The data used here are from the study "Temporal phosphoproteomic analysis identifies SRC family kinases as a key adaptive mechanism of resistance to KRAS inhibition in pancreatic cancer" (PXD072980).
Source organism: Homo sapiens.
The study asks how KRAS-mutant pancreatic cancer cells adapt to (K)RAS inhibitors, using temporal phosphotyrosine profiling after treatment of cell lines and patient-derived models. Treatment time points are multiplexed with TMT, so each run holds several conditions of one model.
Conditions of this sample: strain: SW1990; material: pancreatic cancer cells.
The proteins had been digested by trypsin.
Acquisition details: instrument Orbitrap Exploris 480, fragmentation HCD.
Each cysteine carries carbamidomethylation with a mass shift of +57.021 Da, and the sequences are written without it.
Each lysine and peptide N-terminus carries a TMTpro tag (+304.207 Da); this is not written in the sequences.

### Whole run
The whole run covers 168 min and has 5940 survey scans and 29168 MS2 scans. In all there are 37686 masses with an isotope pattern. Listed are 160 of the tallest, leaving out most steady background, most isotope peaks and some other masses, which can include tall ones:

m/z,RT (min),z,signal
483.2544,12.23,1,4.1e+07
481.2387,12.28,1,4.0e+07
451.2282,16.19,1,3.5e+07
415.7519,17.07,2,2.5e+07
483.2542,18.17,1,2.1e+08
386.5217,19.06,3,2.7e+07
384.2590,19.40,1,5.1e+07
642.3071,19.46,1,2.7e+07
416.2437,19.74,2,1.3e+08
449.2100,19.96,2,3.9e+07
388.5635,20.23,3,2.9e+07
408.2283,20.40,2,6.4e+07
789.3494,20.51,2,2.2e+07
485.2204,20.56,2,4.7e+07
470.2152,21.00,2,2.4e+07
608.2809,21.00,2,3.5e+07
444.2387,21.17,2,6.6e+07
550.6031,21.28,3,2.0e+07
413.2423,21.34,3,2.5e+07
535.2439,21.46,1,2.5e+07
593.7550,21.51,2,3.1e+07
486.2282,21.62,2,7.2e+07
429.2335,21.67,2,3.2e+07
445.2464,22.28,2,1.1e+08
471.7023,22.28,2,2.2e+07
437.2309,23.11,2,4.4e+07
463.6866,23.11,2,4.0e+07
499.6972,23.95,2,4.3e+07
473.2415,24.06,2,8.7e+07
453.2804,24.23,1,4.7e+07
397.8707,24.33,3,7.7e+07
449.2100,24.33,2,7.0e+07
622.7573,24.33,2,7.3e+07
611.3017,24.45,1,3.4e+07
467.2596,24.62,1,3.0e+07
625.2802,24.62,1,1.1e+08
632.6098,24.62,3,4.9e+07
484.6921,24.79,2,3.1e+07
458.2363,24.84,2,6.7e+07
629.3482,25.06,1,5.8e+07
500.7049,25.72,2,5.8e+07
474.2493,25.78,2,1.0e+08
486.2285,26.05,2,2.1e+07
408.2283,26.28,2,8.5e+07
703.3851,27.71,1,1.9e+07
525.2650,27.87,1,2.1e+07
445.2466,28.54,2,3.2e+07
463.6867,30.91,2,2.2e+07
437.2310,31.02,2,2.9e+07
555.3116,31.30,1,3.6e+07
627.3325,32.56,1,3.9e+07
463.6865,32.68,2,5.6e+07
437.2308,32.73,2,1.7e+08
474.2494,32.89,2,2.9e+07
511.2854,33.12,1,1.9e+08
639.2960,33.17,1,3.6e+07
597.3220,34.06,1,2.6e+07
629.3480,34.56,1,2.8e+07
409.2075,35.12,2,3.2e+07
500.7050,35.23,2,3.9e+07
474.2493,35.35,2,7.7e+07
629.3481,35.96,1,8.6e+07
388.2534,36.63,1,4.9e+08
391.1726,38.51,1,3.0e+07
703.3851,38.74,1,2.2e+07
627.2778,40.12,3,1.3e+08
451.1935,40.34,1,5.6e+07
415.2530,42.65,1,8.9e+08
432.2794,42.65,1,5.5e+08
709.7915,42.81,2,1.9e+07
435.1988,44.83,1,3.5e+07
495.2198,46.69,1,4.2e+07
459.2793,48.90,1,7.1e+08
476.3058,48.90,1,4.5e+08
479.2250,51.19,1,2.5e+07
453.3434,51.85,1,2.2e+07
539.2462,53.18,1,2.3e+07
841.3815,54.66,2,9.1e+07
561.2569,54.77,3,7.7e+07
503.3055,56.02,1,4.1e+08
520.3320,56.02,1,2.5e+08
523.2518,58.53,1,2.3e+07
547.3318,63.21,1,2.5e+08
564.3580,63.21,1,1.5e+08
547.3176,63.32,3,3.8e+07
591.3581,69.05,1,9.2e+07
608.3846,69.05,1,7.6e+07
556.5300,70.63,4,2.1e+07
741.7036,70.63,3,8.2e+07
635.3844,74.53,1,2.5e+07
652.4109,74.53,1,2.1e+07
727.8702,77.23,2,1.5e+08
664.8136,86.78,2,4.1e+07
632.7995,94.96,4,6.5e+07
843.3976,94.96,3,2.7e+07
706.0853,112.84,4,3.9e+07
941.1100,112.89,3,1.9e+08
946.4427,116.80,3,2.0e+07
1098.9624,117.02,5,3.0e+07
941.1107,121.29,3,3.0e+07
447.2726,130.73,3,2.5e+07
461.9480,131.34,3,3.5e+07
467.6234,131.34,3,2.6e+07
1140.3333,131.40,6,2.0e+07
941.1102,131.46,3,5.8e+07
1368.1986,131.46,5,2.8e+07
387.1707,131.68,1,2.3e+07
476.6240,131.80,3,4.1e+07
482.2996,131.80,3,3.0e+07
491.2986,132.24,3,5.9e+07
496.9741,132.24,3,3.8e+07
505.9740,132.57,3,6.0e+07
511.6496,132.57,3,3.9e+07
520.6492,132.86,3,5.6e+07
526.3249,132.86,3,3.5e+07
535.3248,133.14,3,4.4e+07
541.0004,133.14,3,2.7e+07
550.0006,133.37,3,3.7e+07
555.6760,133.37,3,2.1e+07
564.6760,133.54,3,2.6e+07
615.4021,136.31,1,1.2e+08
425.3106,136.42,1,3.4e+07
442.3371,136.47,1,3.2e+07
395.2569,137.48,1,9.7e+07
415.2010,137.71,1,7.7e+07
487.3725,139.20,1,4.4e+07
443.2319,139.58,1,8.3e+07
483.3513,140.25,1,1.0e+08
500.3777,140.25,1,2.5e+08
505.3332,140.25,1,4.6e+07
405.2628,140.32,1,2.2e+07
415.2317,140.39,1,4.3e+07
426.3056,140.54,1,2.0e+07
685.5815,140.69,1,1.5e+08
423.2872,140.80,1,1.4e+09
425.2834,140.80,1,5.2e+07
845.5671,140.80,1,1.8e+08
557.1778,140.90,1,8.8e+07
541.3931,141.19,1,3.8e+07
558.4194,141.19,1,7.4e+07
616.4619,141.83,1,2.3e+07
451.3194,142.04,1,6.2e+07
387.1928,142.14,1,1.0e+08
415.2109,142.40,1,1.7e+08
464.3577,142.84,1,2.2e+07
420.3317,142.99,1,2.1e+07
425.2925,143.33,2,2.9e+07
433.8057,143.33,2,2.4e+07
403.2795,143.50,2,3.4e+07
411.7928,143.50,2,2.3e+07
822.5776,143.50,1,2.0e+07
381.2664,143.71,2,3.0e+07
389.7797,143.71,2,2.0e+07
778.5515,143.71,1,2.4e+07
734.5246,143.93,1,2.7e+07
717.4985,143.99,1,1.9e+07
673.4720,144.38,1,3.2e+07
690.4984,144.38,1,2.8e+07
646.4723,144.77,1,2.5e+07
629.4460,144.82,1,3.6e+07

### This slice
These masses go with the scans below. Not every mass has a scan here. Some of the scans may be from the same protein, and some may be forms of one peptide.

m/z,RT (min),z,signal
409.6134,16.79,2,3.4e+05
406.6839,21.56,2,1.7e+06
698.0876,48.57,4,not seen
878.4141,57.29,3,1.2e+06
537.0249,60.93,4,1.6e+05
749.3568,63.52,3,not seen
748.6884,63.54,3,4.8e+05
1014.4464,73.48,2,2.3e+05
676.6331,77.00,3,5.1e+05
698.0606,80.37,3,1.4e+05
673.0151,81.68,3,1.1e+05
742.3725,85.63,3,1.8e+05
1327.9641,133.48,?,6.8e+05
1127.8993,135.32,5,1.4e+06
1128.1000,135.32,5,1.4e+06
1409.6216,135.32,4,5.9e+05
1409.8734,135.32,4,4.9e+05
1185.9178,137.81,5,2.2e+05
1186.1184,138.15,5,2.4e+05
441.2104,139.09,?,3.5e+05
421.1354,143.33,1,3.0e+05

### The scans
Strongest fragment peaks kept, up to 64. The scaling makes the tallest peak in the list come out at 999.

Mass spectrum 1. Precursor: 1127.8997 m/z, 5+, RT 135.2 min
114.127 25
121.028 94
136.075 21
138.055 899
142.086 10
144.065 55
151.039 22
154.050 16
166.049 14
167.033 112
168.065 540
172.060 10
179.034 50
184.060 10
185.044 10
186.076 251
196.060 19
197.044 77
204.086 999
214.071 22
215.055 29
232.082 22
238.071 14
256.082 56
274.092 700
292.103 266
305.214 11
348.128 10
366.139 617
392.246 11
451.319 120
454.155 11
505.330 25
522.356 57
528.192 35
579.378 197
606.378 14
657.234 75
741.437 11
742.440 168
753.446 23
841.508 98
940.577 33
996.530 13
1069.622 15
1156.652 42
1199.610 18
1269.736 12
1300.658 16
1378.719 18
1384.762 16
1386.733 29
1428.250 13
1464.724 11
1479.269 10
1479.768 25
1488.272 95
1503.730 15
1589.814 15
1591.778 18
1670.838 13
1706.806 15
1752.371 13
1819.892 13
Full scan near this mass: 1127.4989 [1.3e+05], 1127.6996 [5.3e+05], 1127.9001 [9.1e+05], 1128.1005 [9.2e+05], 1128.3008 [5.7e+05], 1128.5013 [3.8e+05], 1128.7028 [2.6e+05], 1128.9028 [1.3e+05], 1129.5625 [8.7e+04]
ID: SITFN[Glycan:HexNAc5Hex6NeuAc3]ETYQDISEVVYGAK with an M+2 precursor (confidence 90%)
Peak annotations:
HexNAc: 204.086
HexNAc fragment: 138.055
NeuAc-H2O: 274.092
HexHexNAc: 366.139
HexNAc-2H2O: 168.065
NeuAc: 292.103
HexNAc-H2O: 186.076
y(3): 579.378
y(4): 742.440
y(1): 451.319
y(5): 841.508
Y1 2+: 1488.272
HexHexNAcNeuAc: 657.234
y(2): 522.356
HexNAc fragment: 144.065
y(8): 1156.652
Hex2HexNAc: 528.192
y(6): 940.577
Y0 2+: 1386.733
b(2): 505.330
b(4): 753.446
imm. Y: 136.075
y(10): 1384.762
b(10): 1503.730
Y2 2+: 1589.814
y(7): 1069.622
b(3): 606.378
Y3 2+: 1670.838
b(6): 996.530
y(9): 1269.736
b(1): 392.246
intact tag: 305.214

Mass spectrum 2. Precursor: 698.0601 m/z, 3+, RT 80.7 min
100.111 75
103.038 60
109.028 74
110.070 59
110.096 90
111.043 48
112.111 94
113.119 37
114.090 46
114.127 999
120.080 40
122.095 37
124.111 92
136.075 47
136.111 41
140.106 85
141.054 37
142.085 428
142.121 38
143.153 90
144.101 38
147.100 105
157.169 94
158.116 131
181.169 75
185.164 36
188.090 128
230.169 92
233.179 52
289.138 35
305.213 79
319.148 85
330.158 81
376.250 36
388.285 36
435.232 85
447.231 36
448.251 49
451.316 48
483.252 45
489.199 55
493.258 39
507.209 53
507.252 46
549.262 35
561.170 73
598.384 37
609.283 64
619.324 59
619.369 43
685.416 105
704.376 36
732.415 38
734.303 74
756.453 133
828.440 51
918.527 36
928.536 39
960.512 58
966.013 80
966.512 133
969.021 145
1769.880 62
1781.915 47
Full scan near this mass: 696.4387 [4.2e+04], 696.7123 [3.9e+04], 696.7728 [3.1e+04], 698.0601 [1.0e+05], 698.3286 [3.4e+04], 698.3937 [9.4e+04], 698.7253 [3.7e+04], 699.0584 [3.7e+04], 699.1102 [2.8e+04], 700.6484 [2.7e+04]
ID: AY[Phospho]DKAVASFK (confidence 90%)
Peak annotations:
y(4): 756.453
y(3): 685.416
intact tag: 305.213
b(3): 734.303
b(5) 2+: 619.324
y(1): 451.316
imm. Y: 136.075
imm. F: 120.080
y(2): 598.384
b(1): 376.250
b(7) 2+: 704.376

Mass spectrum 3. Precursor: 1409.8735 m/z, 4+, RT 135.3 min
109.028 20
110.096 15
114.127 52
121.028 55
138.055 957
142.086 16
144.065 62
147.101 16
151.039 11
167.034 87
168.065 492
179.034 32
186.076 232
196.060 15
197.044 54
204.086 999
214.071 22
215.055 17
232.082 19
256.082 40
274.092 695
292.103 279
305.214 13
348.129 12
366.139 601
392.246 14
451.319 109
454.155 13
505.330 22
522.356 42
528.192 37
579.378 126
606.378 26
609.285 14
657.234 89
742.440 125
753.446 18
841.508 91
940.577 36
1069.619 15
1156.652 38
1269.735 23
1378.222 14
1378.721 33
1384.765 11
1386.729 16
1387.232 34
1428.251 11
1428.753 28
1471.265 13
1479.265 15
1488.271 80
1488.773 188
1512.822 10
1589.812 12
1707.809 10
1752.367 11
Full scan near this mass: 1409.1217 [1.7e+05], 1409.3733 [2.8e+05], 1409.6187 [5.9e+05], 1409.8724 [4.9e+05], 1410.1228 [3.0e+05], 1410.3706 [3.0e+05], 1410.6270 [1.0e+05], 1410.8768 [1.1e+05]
ID: SITFNETYQDISEVVYGAK carrying about 2864 Da of N-glycan of unsettled composition (confidence 90%)
Peak annotations:
HexNAc: 204.086
HexNAc fragment: 138.055
HexHexNAc: 366.139
HexNAc-2H2O: 168.065
HexNAc-H2O: 186.076
Y1 2+ isotope: 1488.773
y(3): 579.378
y(4): 742.440
y(1): 451.319
y(5): 841.508
Y1 2+: 1488.271
HexNAc fragment: 144.065
y(2): 522.356
y(8): 1156.652
Hex2HexNAc: 528.192
y(6): 940.577
Y0 2+ isotope: 1387.232
b(3): 606.378
y(9): 1269.735
b(2): 505.330
b(4): 753.446
Y0 2+: 1386.729
y(7): 1069.619
b(1): 392.246
intact tag: 305.214
Y2 2+: 1589.812
y(10): 1384.765
y(11): 1512.822

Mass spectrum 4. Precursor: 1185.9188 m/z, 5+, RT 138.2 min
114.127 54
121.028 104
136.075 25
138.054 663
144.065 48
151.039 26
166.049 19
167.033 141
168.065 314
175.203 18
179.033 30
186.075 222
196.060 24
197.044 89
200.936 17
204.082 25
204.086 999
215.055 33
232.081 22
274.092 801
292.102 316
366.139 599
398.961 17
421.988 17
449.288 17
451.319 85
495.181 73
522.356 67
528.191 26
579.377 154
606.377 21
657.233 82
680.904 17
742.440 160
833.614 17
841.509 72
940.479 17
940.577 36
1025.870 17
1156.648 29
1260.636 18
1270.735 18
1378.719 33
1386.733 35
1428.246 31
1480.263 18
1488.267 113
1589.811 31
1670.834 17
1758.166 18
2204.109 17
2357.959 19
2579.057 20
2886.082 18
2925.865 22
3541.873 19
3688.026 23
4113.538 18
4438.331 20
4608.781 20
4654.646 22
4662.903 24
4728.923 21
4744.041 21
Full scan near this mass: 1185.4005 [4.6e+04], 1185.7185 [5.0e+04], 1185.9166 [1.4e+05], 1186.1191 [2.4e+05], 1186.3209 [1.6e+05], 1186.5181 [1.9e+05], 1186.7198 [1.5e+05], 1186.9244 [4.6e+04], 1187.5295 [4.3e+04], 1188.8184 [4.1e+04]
ID: SITFN[Glycan:HexNAc5Hex6NeuAc4]ETYQDISEVVYGAK with an M+1 precursor (confidence 90%)
Peak annotations:
HexNAc: 204.086
NeuAc-H2O: 274.092
HexNAc fragment: 138.054
HexHexNAc: 366.139
NeuAc: 292.102
HexNAc-2H2O: 168.065
HexNAc-H2O: 186.075
y(4): 742.440
y(3): 579.377
Y1 2+: 1488.267
y(1): 451.319
HexHexNAcNeuAc: 657.233
y(5): 841.509
y(2): 522.356
HexNAc fragment: 144.065
y(6): 940.577
Y0 2+: 1386.733
Y2 2+: 1589.811
y(8): 1156.648
Hex2HexNAc: 528.191
imm. Y: 136.075
b(3): 606.377
b(8): 1260.636
Y3 2+: 1670.834

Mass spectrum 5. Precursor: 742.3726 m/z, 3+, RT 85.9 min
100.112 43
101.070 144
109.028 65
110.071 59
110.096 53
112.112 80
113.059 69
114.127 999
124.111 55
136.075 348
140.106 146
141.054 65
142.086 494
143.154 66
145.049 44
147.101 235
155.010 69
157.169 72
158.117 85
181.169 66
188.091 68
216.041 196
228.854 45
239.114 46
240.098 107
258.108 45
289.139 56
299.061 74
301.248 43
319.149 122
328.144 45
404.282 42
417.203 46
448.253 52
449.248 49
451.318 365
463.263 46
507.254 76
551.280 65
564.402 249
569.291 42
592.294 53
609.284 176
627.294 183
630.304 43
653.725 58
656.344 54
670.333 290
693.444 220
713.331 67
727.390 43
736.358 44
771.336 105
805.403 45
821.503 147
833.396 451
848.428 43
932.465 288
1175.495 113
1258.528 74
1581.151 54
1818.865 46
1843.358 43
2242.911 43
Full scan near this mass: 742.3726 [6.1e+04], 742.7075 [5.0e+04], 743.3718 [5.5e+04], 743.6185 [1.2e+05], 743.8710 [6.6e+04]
ID: DSYYVY[Phospho]TQQELK (confidence 99%)
Peak annotations:
b(4): 833.396
y(1): 451.318
imm. Y: 136.075
b(3): 670.333
b(5): 932.465
y(2): 564.402
y(3): 693.444
imm. Y(ph): 216.041
y(4): 821.503
imm. Q: 101.070
b(6): 1175.495
b(7)-H2O: 1258.528
a(4): 805.403

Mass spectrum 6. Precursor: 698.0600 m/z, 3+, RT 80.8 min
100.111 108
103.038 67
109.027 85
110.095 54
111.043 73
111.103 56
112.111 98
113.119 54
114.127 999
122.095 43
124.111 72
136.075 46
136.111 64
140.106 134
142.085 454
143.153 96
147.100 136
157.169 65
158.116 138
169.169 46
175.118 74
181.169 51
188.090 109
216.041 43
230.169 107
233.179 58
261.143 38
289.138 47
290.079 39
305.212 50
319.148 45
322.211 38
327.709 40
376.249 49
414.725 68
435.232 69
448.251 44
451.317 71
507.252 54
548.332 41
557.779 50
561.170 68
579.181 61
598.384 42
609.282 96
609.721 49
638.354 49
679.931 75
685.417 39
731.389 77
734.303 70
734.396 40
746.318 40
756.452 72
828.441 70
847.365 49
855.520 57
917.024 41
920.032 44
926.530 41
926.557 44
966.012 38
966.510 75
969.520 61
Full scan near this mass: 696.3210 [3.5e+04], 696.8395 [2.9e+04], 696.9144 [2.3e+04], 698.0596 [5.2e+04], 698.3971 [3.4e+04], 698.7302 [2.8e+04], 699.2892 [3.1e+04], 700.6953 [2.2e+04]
The same precursor as scan 2 and at about the same time. The peaks in common include that scan's b(1), b(3), y(1), y(2), y(3) and y(4).
ID: AY[Phospho]DKAVASFK (confidence 90%)
Peak annotations:
y(7) 2+: 679.931
y(4): 756.452
y(1): 451.317
b(3): 734.303
y(5): 855.520
intact tag: 305.212
b(1): 376.249
imm. Y: 136.075
y(6): 926.557
imm. Y(ph): 216.041
y(2): 598.384
y(3): 685.417

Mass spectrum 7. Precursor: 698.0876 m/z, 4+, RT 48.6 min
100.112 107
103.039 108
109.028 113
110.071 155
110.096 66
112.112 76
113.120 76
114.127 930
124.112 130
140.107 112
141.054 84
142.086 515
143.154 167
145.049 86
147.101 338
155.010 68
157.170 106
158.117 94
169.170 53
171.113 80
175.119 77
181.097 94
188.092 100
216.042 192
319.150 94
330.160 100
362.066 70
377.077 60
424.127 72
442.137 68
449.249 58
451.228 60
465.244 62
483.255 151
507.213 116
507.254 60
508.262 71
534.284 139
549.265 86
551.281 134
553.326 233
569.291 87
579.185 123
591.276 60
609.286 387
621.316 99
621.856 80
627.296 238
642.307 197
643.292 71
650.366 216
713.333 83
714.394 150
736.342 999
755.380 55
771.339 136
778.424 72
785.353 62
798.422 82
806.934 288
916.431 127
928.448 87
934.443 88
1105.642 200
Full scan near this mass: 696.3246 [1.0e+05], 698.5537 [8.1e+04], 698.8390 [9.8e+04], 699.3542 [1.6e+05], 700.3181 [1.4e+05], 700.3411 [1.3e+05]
ID: NDSDPTY[Phospho]GQQGHPNTWKR (confidence 99%)
Peak annotations:
b(4): 736.342
y(11) 2+: 806.934
y(6) 2+: 553.326
y(8) 2+: 650.366
y(6): 1105.642
imm. Y(ph): 216.042
imm. H: 110.071
y(9) 2+: 714.394
b(2): 534.284
b(6)-H2O: 916.431
b(3): 621.316
b(6): 934.443
y(12) 2+: 928.448
y(11)-NH3 2+: 798.422
y(7) 2+: 621.856
y(1): 175.119
int. PTY[Phospho]-H2O: 424.127
y(10) 2+: 778.424
int. PTY[Phospho]: 442.137

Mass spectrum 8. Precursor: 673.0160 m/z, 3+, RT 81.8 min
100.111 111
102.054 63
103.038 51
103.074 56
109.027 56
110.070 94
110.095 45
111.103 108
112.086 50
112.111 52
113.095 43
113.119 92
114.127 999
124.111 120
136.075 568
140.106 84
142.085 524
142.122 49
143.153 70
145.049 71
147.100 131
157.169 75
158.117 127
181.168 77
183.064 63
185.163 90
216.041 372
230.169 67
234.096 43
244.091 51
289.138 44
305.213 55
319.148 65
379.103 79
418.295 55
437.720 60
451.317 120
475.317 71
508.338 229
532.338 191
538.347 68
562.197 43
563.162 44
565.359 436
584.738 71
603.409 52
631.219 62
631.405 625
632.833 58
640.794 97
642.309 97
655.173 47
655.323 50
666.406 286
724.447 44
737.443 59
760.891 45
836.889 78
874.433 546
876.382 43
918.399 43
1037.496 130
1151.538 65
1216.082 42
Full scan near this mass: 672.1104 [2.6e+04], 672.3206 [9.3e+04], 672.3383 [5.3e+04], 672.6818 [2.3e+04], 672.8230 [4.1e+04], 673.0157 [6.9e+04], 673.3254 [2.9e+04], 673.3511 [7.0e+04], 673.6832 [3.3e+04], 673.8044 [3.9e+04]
ID: INVY[Phospho]YNEATGGK (confidence 99%)
Peak annotations:
b(3): 631.405
imm. Y: 136.075
b(4): 874.433
y(3): 565.359
imm. Y(ph): 216.041
y(4): 666.406
y(2): 508.338
b(2): 532.338
b(5): 1037.496
y(1): 451.317
b(6): 1151.538
imm. E: 102.054
y(5): 737.443
b(1): 418.295
intact tag: 305.213
a(3): 603.409

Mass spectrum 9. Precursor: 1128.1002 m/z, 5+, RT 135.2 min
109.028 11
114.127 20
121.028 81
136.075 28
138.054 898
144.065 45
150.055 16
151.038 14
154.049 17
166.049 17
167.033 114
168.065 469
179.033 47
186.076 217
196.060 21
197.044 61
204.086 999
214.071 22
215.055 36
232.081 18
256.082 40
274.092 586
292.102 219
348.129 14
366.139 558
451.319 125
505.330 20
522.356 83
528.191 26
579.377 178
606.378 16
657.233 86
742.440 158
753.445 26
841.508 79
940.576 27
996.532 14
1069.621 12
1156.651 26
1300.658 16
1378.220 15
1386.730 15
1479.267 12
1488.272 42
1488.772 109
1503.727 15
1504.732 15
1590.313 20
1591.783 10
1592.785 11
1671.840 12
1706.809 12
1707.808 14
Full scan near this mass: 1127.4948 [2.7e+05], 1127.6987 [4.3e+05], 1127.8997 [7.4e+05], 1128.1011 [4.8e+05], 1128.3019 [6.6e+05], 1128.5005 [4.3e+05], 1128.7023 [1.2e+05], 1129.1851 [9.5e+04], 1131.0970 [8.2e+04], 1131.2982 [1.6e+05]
ID: SITFNETYQDISEVVYGAK carrying about 2864 Da of N-glycan of unsettled composition (confidence 90%)
Peak annotations:
HexNAc: 204.086
HexNAc fragment: 138.054
HexHexNAc: 366.139
HexNAc-2H2O: 168.065
HexNAc-H2O: 186.076
y(3): 579.377
y(4): 742.440
y(1): 451.319
Y1 2+ isotope: 1488.772
y(2): 522.356
y(5): 841.508
HexNAc fragment: 144.065
Y1 2+: 1488.272
imm. Y: 136.075
y(6): 940.576
Hex2HexNAc: 528.191
y(8): 1156.651
b(4): 753.445
b(2): 505.330
b(3): 606.378
b(10) isotope: 1504.732
Y0 2+: 1386.730
b(10): 1503.727
b(6): 996.532
y(7): 1069.621

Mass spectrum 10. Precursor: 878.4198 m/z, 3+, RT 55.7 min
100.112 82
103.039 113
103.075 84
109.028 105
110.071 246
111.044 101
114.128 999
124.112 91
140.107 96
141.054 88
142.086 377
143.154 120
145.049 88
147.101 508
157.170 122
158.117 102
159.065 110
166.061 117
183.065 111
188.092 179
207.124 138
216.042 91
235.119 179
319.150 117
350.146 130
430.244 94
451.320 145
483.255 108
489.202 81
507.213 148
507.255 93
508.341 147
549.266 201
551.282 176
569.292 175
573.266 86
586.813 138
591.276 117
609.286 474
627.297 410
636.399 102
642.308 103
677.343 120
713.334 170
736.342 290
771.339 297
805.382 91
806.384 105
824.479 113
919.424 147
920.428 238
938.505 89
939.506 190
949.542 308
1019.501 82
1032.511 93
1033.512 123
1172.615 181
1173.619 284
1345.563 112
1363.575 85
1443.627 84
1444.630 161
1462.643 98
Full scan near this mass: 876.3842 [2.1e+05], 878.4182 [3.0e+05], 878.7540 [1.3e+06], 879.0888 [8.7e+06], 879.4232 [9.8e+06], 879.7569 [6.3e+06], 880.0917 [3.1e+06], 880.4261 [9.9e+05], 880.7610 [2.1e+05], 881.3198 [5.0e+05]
ID: NDSDPTY[Phospho]GQQGHPNTWK (confidence 55%); something unlisted (confidence 45%)
Peak annotations:
y(5): 949.542
b(4): 736.342
imm. H: 110.071
y(1): 451.320
imm. Y(ph): 216.042

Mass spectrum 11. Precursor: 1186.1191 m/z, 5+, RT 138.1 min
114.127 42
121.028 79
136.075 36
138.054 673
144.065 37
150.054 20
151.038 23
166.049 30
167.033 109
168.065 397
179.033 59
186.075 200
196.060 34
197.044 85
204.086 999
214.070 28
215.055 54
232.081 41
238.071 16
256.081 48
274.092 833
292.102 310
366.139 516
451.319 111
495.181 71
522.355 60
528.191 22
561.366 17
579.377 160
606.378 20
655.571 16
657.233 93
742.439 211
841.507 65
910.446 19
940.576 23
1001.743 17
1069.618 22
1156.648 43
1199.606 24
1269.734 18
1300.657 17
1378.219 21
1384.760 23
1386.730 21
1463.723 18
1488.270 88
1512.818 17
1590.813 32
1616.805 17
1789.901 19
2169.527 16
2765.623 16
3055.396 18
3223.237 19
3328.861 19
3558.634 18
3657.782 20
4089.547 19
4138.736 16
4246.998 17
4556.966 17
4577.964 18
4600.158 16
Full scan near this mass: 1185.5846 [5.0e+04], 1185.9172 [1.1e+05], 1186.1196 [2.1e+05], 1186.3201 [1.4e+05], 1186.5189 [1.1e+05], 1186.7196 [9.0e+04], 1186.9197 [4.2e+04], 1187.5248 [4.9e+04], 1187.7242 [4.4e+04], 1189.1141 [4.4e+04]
ID: SITFN[Glycan:HexNAc5Hex6NeuAc4]ETYQDISEVVYGAK with an M+2 precursor (confidence 90%)
Peak annotations:
HexNAc: 204.086
NeuAc-H2O: 274.092
HexNAc fragment: 138.054
HexHexNAc: 366.139
HexNAc-2H2O: 168.065
NeuAc: 292.102
y(4): 742.439
HexNAc-H2O: 186.075
y(3): 579.377
y(1): 451.319
HexHexNAcNeuAc: 657.233
Y1 2+: 1488.270
y(5): 841.507
y(2): 522.355
y(8): 1156.648
HexNAc fragment: 144.065
imm. Y: 136.075
y(10): 1384.760
y(6): 940.576
y(7): 1069.618
Hex2HexNAc: 528.191
Y0 2+: 1386.730
b(3): 606.378
y(9): 1269.734
y(3)-H2O: 561.366
y(11): 1512.818
b(11): 1616.805

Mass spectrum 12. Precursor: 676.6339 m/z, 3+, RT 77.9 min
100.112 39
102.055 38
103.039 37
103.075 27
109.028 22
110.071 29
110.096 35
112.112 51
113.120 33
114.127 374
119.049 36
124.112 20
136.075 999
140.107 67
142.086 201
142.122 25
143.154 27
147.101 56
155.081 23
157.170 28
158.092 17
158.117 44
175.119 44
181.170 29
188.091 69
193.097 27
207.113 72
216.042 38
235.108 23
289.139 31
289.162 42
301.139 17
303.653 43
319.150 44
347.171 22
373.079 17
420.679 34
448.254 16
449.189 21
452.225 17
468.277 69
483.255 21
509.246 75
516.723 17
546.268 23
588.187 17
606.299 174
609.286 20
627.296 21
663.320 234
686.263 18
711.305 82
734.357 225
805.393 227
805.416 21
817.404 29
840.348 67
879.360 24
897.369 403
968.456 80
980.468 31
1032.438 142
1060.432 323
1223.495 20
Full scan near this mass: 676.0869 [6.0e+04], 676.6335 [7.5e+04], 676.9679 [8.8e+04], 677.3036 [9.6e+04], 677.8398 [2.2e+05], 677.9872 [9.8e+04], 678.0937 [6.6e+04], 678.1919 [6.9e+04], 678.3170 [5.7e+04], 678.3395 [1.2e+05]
ID: YY[Phospho]EGYYAAGPGYGGR (confidence 95%)
Peak annotations:
imm. Y: 136.075
b(4): 897.369
b(5): 1060.432
y(7): 663.320
y(9): 805.393
y(8): 734.357
y(6): 606.299
a(5): 1032.438
b(2): 711.305
y(10): 968.456
y(5): 509.246
int. YA-CO: 207.113
b(1): 468.277
b(3): 840.348
y(1): 175.119
y(6) 2+: 303.653
y(3): 289.162
imm. E: 102.055
imm. Y(ph): 216.042
b(4)-H2O: 879.360
int. YA: 235.108
int. GP: 155.081
b(6): 1223.495
y(1)-NH3: 158.092
int. Y[Phospho]E: 373.079
y(4): 452.225

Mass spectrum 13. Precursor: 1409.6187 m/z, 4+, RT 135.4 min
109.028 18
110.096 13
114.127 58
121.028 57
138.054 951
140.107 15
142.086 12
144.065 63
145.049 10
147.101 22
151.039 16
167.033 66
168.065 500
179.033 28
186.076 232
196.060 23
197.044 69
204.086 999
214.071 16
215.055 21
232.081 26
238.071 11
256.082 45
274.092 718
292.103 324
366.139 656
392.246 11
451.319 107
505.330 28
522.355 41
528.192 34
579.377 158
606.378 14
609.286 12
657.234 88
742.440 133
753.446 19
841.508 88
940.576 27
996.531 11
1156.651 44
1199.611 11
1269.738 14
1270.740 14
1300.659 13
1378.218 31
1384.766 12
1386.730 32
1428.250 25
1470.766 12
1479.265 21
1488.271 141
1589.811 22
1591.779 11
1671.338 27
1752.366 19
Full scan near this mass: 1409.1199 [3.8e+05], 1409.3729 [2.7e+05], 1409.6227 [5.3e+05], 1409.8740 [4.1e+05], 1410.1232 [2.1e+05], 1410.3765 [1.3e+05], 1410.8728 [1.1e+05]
ID: SITFN[Glycan:HexNAc5Hex6NeuAc3]ETYQDISEVVYGAK with an M+2 precursor (confidence 90%)
Peak annotations:
HexNAc: 204.086
HexNAc fragment: 138.054
NeuAc-H2O: 274.092
HexHexNAc: 366.139
HexNAc-2H2O: 168.065
NeuAc: 292.103
HexNAc-H2O: 186.076
y(3): 579.377
Y1 2+: 1488.271
y(4): 742.440
y(1): 451.319
HexHexNAcNeuAc: 657.234
y(5): 841.508
HexNAc fragment: 144.065
y(8): 1156.651
y(2): 522.355
Hex2HexNAc: 528.192
Y0 2+: 1386.730
b(2): 505.330
y(6): 940.576
Y2 2+: 1589.811
b(4): 753.446
y(9) isotope: 1270.740
y(9): 1269.738
b(3): 606.378
y(10): 1384.766
b(1): 392.246
b(6): 996.531

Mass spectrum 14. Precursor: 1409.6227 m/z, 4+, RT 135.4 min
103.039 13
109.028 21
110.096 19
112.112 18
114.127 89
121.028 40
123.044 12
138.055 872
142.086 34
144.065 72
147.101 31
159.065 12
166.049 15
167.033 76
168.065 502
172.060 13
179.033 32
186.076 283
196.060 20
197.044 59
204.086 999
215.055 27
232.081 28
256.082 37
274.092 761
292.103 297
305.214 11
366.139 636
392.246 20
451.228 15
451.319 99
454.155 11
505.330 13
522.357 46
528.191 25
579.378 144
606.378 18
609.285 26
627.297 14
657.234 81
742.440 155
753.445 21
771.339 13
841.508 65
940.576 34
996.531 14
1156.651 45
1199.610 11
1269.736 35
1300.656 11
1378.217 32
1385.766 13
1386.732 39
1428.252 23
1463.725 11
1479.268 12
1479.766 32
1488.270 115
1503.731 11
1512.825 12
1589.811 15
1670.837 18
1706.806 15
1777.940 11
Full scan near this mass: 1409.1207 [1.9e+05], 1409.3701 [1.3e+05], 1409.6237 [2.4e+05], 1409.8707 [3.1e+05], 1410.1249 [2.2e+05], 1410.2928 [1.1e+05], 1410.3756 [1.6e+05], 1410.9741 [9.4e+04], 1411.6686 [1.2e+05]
ID: SITFN[Glycan:HexNAc5Hex6NeuAc3]ETYQDISEVVYGAK with an M+2 precursor (confidence 90%)
Peak annotations:
HexNAc: 204.086
HexNAc fragment: 138.055
NeuAc-H2O: 274.092
HexHexNAc: 366.139
HexNAc-2H2O: 168.065
NeuAc: 292.103
HexNAc-H2O: 186.076
y(4): 742.440
y(3): 579.378
Y1 2+: 1488.270
y(1): 451.319
HexHexNAcNeuAc: 657.234
HexNAc fragment: 144.065
y(5): 841.508
y(2): 522.357
y(8): 1156.651
Y0 2+: 1386.732
y(9): 1269.736
y(6): 940.576
Hex2HexNAc: 528.191
b(4): 753.445
b(1): 392.246
Y3 2+: 1670.837
b(3): 606.378
Y2 2+: 1589.811
b(6): 996.531
b(2): 505.330
y(11): 1512.825
b(10): 1503.731
intact tag: 305.214

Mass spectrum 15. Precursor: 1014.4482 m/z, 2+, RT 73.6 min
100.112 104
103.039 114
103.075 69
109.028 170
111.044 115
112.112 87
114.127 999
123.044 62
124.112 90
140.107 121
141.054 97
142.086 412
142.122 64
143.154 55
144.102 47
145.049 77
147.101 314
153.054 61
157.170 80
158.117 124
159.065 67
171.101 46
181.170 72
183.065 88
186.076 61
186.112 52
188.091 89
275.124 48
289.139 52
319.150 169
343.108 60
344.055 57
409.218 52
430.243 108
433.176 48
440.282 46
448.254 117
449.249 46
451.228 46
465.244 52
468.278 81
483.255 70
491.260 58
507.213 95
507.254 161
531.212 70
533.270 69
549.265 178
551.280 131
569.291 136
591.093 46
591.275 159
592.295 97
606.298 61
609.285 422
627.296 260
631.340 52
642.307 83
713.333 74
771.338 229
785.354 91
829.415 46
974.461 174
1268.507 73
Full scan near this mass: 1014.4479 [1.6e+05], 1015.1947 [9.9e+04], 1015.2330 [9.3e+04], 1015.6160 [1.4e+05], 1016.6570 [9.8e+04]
ID: YYEGY[Phospho]YAAGPGYGGR (confidence 50%); YYEGYY[Phospho]AAGPGYGGR (confidence 40%)
Peak annotations, taking the likeliest candidate:
b(1): 468.278
y(12): 1268.507
y(6): 606.298
b(2): 631.340
a(1): 440.282

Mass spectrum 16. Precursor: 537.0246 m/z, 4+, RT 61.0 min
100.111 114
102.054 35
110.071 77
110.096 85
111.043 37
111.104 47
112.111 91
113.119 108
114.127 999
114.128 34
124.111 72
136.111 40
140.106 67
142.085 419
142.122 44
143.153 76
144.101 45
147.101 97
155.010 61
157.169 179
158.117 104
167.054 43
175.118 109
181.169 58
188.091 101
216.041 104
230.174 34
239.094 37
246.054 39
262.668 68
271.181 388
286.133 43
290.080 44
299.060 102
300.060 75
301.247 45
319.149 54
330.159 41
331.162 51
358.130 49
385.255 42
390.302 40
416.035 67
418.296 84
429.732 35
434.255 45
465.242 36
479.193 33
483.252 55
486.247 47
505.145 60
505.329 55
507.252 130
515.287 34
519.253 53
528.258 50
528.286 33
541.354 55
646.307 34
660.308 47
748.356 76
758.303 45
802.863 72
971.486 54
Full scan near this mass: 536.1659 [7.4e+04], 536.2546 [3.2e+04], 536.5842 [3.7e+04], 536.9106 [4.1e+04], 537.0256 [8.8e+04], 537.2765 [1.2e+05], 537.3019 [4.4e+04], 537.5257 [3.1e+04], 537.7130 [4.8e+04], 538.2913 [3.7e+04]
ID: ISY[Phospho]VQDENRDPIRR (confidence 90%)
Peak annotations:
y(4) 2+: 271.181
y(1): 175.118
imm. Y(ph): 216.041
b(1): 418.296
b(3): 748.356
b(10) 2+: 802.863
y(4)-NH3 2+: 262.668
b(2): 505.329
y(4): 541.354
a(1): 390.302
imm. E: 102.054
y(8) 2+: 528.286

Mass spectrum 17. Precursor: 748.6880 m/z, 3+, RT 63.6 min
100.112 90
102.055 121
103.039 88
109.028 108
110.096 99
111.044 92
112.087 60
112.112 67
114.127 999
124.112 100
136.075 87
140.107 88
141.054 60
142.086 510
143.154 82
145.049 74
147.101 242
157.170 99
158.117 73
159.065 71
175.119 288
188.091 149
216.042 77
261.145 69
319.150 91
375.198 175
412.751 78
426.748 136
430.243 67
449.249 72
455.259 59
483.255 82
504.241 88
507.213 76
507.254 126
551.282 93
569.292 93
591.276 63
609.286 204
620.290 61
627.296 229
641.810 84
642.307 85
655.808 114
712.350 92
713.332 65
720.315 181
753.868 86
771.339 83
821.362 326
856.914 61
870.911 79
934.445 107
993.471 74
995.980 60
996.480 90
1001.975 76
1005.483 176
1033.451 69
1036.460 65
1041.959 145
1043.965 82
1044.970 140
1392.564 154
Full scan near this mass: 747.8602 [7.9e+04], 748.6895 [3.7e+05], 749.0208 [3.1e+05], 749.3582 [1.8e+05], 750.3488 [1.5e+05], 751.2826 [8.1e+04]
ID: VRYEGSY[Phospho]ALTSEEAER (confidence 99%)
Peak annotations:
y(7): 821.362
y(1): 175.119
y(6): 720.315
y(9): 1005.483
y(3): 375.198
y(12): 1392.564
b(4) 2+: 426.748
imm. E: 102.055
b(8) 2+: 655.808
y(8): 934.445
b(9) 2+: 712.350
y(4): 504.241
imm. Y: 136.075
b(10)-H2O 2+: 753.868
b(12) 2+: 870.911
imm. Y(ph): 216.042
b(7) 2+: 620.290
imm. R-NH3: 112.087
b(5) 2+: 455.259

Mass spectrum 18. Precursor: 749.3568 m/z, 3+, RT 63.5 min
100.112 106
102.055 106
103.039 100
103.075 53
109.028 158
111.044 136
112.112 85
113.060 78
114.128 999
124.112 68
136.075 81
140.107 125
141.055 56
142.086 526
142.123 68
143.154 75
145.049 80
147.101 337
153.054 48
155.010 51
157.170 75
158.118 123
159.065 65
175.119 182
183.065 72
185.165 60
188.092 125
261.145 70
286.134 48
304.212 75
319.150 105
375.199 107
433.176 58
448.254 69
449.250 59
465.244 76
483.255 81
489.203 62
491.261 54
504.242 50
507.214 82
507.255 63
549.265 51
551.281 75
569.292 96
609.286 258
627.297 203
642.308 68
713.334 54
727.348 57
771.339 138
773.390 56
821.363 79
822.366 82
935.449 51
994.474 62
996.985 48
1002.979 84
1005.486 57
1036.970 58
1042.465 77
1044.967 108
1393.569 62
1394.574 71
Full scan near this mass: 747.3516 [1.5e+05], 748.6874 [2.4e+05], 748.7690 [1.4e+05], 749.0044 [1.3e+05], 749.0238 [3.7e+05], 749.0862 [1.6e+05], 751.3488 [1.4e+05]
ID: VRY[Phospho]EGSYALTSEEAER with an M+2 precursor (confidence 40%); VRYEGSY[Phospho]ALTSEEAER with an M+2 precursor (confidence 35%); something unlisted (confidence 25%)
Peak annotations, taking the likeliest candidate:
y(1): 175.119
y(3): 375.199
imm. E: 102.055
y(7) isotope: 822.366
imm. Y: 136.075
y(7): 821.363
y(9): 1005.486
y(4): 504.242

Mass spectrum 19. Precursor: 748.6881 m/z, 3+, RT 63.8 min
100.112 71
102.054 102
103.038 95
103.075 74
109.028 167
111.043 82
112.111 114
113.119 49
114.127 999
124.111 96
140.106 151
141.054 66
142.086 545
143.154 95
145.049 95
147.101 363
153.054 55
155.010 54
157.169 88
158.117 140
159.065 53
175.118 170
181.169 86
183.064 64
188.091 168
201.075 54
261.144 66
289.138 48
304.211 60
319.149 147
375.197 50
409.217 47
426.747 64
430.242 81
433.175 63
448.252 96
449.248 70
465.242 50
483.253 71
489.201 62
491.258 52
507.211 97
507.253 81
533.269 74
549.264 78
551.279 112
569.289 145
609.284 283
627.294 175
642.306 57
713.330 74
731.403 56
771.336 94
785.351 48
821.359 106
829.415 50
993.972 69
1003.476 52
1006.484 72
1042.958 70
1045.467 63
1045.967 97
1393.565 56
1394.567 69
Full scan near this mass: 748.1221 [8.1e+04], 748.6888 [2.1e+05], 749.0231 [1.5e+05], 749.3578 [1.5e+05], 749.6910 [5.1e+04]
Same precursor as scan 17 and at about the same time. Recurring here: scan 17's b(4) 2+, y(1), y(3) and y(7).
ID: VRYEGSY[Phospho]ALTSEEAER (confidence 85%); VRY[Phospho]EGSYALTSEEAER (confidence 5%)
Peak annotations, taking the likeliest candidate:
y(1): 175.118
y(7): 821.359
imm. E: 102.054
b(4) 2+: 426.747
y(3): 375.197

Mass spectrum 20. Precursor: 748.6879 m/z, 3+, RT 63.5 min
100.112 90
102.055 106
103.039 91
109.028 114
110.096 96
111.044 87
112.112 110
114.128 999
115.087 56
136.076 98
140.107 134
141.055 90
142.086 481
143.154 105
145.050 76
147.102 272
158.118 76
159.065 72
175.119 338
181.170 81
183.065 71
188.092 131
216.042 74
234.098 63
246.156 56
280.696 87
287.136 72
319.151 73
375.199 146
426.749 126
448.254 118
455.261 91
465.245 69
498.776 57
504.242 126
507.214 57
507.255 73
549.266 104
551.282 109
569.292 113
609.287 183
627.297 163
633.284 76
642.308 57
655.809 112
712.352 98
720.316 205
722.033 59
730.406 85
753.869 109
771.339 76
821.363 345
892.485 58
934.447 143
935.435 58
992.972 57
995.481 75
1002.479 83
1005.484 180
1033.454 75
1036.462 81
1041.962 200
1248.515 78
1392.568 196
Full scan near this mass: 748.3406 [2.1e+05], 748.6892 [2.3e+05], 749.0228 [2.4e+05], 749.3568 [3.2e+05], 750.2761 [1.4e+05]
The same precursor as scan 17 and at about the same time. The peaks in common include scan 17's y(1), y(3), y(4), y(6), y(7), y(8), y(9) and y(12).
ID: VRYEGSY[Phospho]ALTSEEAER (confidence 99%)
Peak annotations:
y(7): 821.363
y(1): 175.119
y(6): 720.316
y(12): 1392.568
y(9): 1005.484
y(3): 375.199
y(8): 934.447
b(4) 2+: 426.749
y(4): 504.242
b(8) 2+: 655.809
b(10)-H2O 2+: 753.869
imm. E: 102.055
b(9) 2+: 712.352
imm. Y: 136.076
b(5) 2+: 455.261
b(2) 2+: 280.696
y(10): 1248.515
y(5): 633.284
imm. Y(ph): 216.042
y(2)-NH3: 287.136
b(5)-NH3: 892.485
b(13) 2+: 935.435
b(6) 2+: 498.776

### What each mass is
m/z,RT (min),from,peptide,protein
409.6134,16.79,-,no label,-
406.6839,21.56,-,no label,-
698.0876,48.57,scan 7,NDSDPTY[Phospho]GQQGHPNTWKR,LPP
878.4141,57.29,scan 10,NDSDPTY[Phospho]GQQGHPNTWK (uncertain),"LPP, if the peptide is right"
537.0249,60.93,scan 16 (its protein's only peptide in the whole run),ISY[Phospho]VQDENRDPIRR,INCENP (rests on one peptide)
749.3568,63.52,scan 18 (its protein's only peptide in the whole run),VRY[Phospho]EGSYALTSEEAER with an M+2 precursor (only a guess),"CAVIN2, if the peptide is right (rests on one peptide)"
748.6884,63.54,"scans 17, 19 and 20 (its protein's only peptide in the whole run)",VRYEGSY[Phospho]ALTSEEAER,CAVIN2 (rests on one peptide)
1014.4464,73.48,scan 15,YYEGY[Phospho]YAAGPGYGGR (site uncertain),LPP
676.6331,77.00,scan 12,YY[Phospho]EGYYAAGPGYGGR,LPP
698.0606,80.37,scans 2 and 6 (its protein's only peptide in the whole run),AY[Phospho]DKAVASFK,SMN1 (rests on one peptide)
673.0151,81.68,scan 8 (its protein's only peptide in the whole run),INVY[Phospho]YNEATGGK,TUBB4B (rests on one peptide)
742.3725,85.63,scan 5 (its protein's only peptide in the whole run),DSYYVY[Phospho]TQQELK,DOCK5 (rests on one peptide)
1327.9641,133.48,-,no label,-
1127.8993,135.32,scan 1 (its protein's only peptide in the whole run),SITFN[Glycan:HexNAc5Hex6NeuAc3]ETYQDISEVVYGAK with an M+2 precursor,"SERPINC1 of Bos taurus, a contaminant (rests on one peptide)"
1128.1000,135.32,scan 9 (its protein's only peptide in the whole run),"SITFNETYQDISEVVYGAK, glycosylated (about 2864 Da of glycan, composition uncertain)","SERPINC1 of Bos taurus, a contaminant (rests on one peptide)"
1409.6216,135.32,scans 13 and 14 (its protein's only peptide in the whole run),SITFN[Glycan:HexNAc5Hex6NeuAc3]ETYQDISEVVYGAK with an M+2 precursor,"SERPINC1 of Bos taurus, a contaminant (rests on one peptide)"
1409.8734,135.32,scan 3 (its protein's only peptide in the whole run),"SITFNETYQDISEVVYGAK, glycosylated (about 2864 Da of glycan, composition uncertain)","SERPINC1 of Bos taurus, a contaminant (rests on one peptide)"
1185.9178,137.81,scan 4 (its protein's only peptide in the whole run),SITFN[Glycan:HexNAc5Hex6NeuAc4]ETYQDISEVVYGAK with an M+1 precursor,"SERPINC1 of Bos taurus, a contaminant (rests on one peptide)"
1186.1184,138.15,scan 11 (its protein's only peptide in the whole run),SITFN[Glycan:HexNAc5Hex6NeuAc4]ETYQDISEVVYGAK with an M+2 precursor,"SERPINC1 of Bos taurus, a contaminant (rests on one peptide)"
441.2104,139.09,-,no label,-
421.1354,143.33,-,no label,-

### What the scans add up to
- Scans 7, 12 and 15: 2 peptides of Lipoma-preferred partner (LPP, Q93052). These scans cover residues 296-328 of its 612 residues. Scan 10 may belong here too.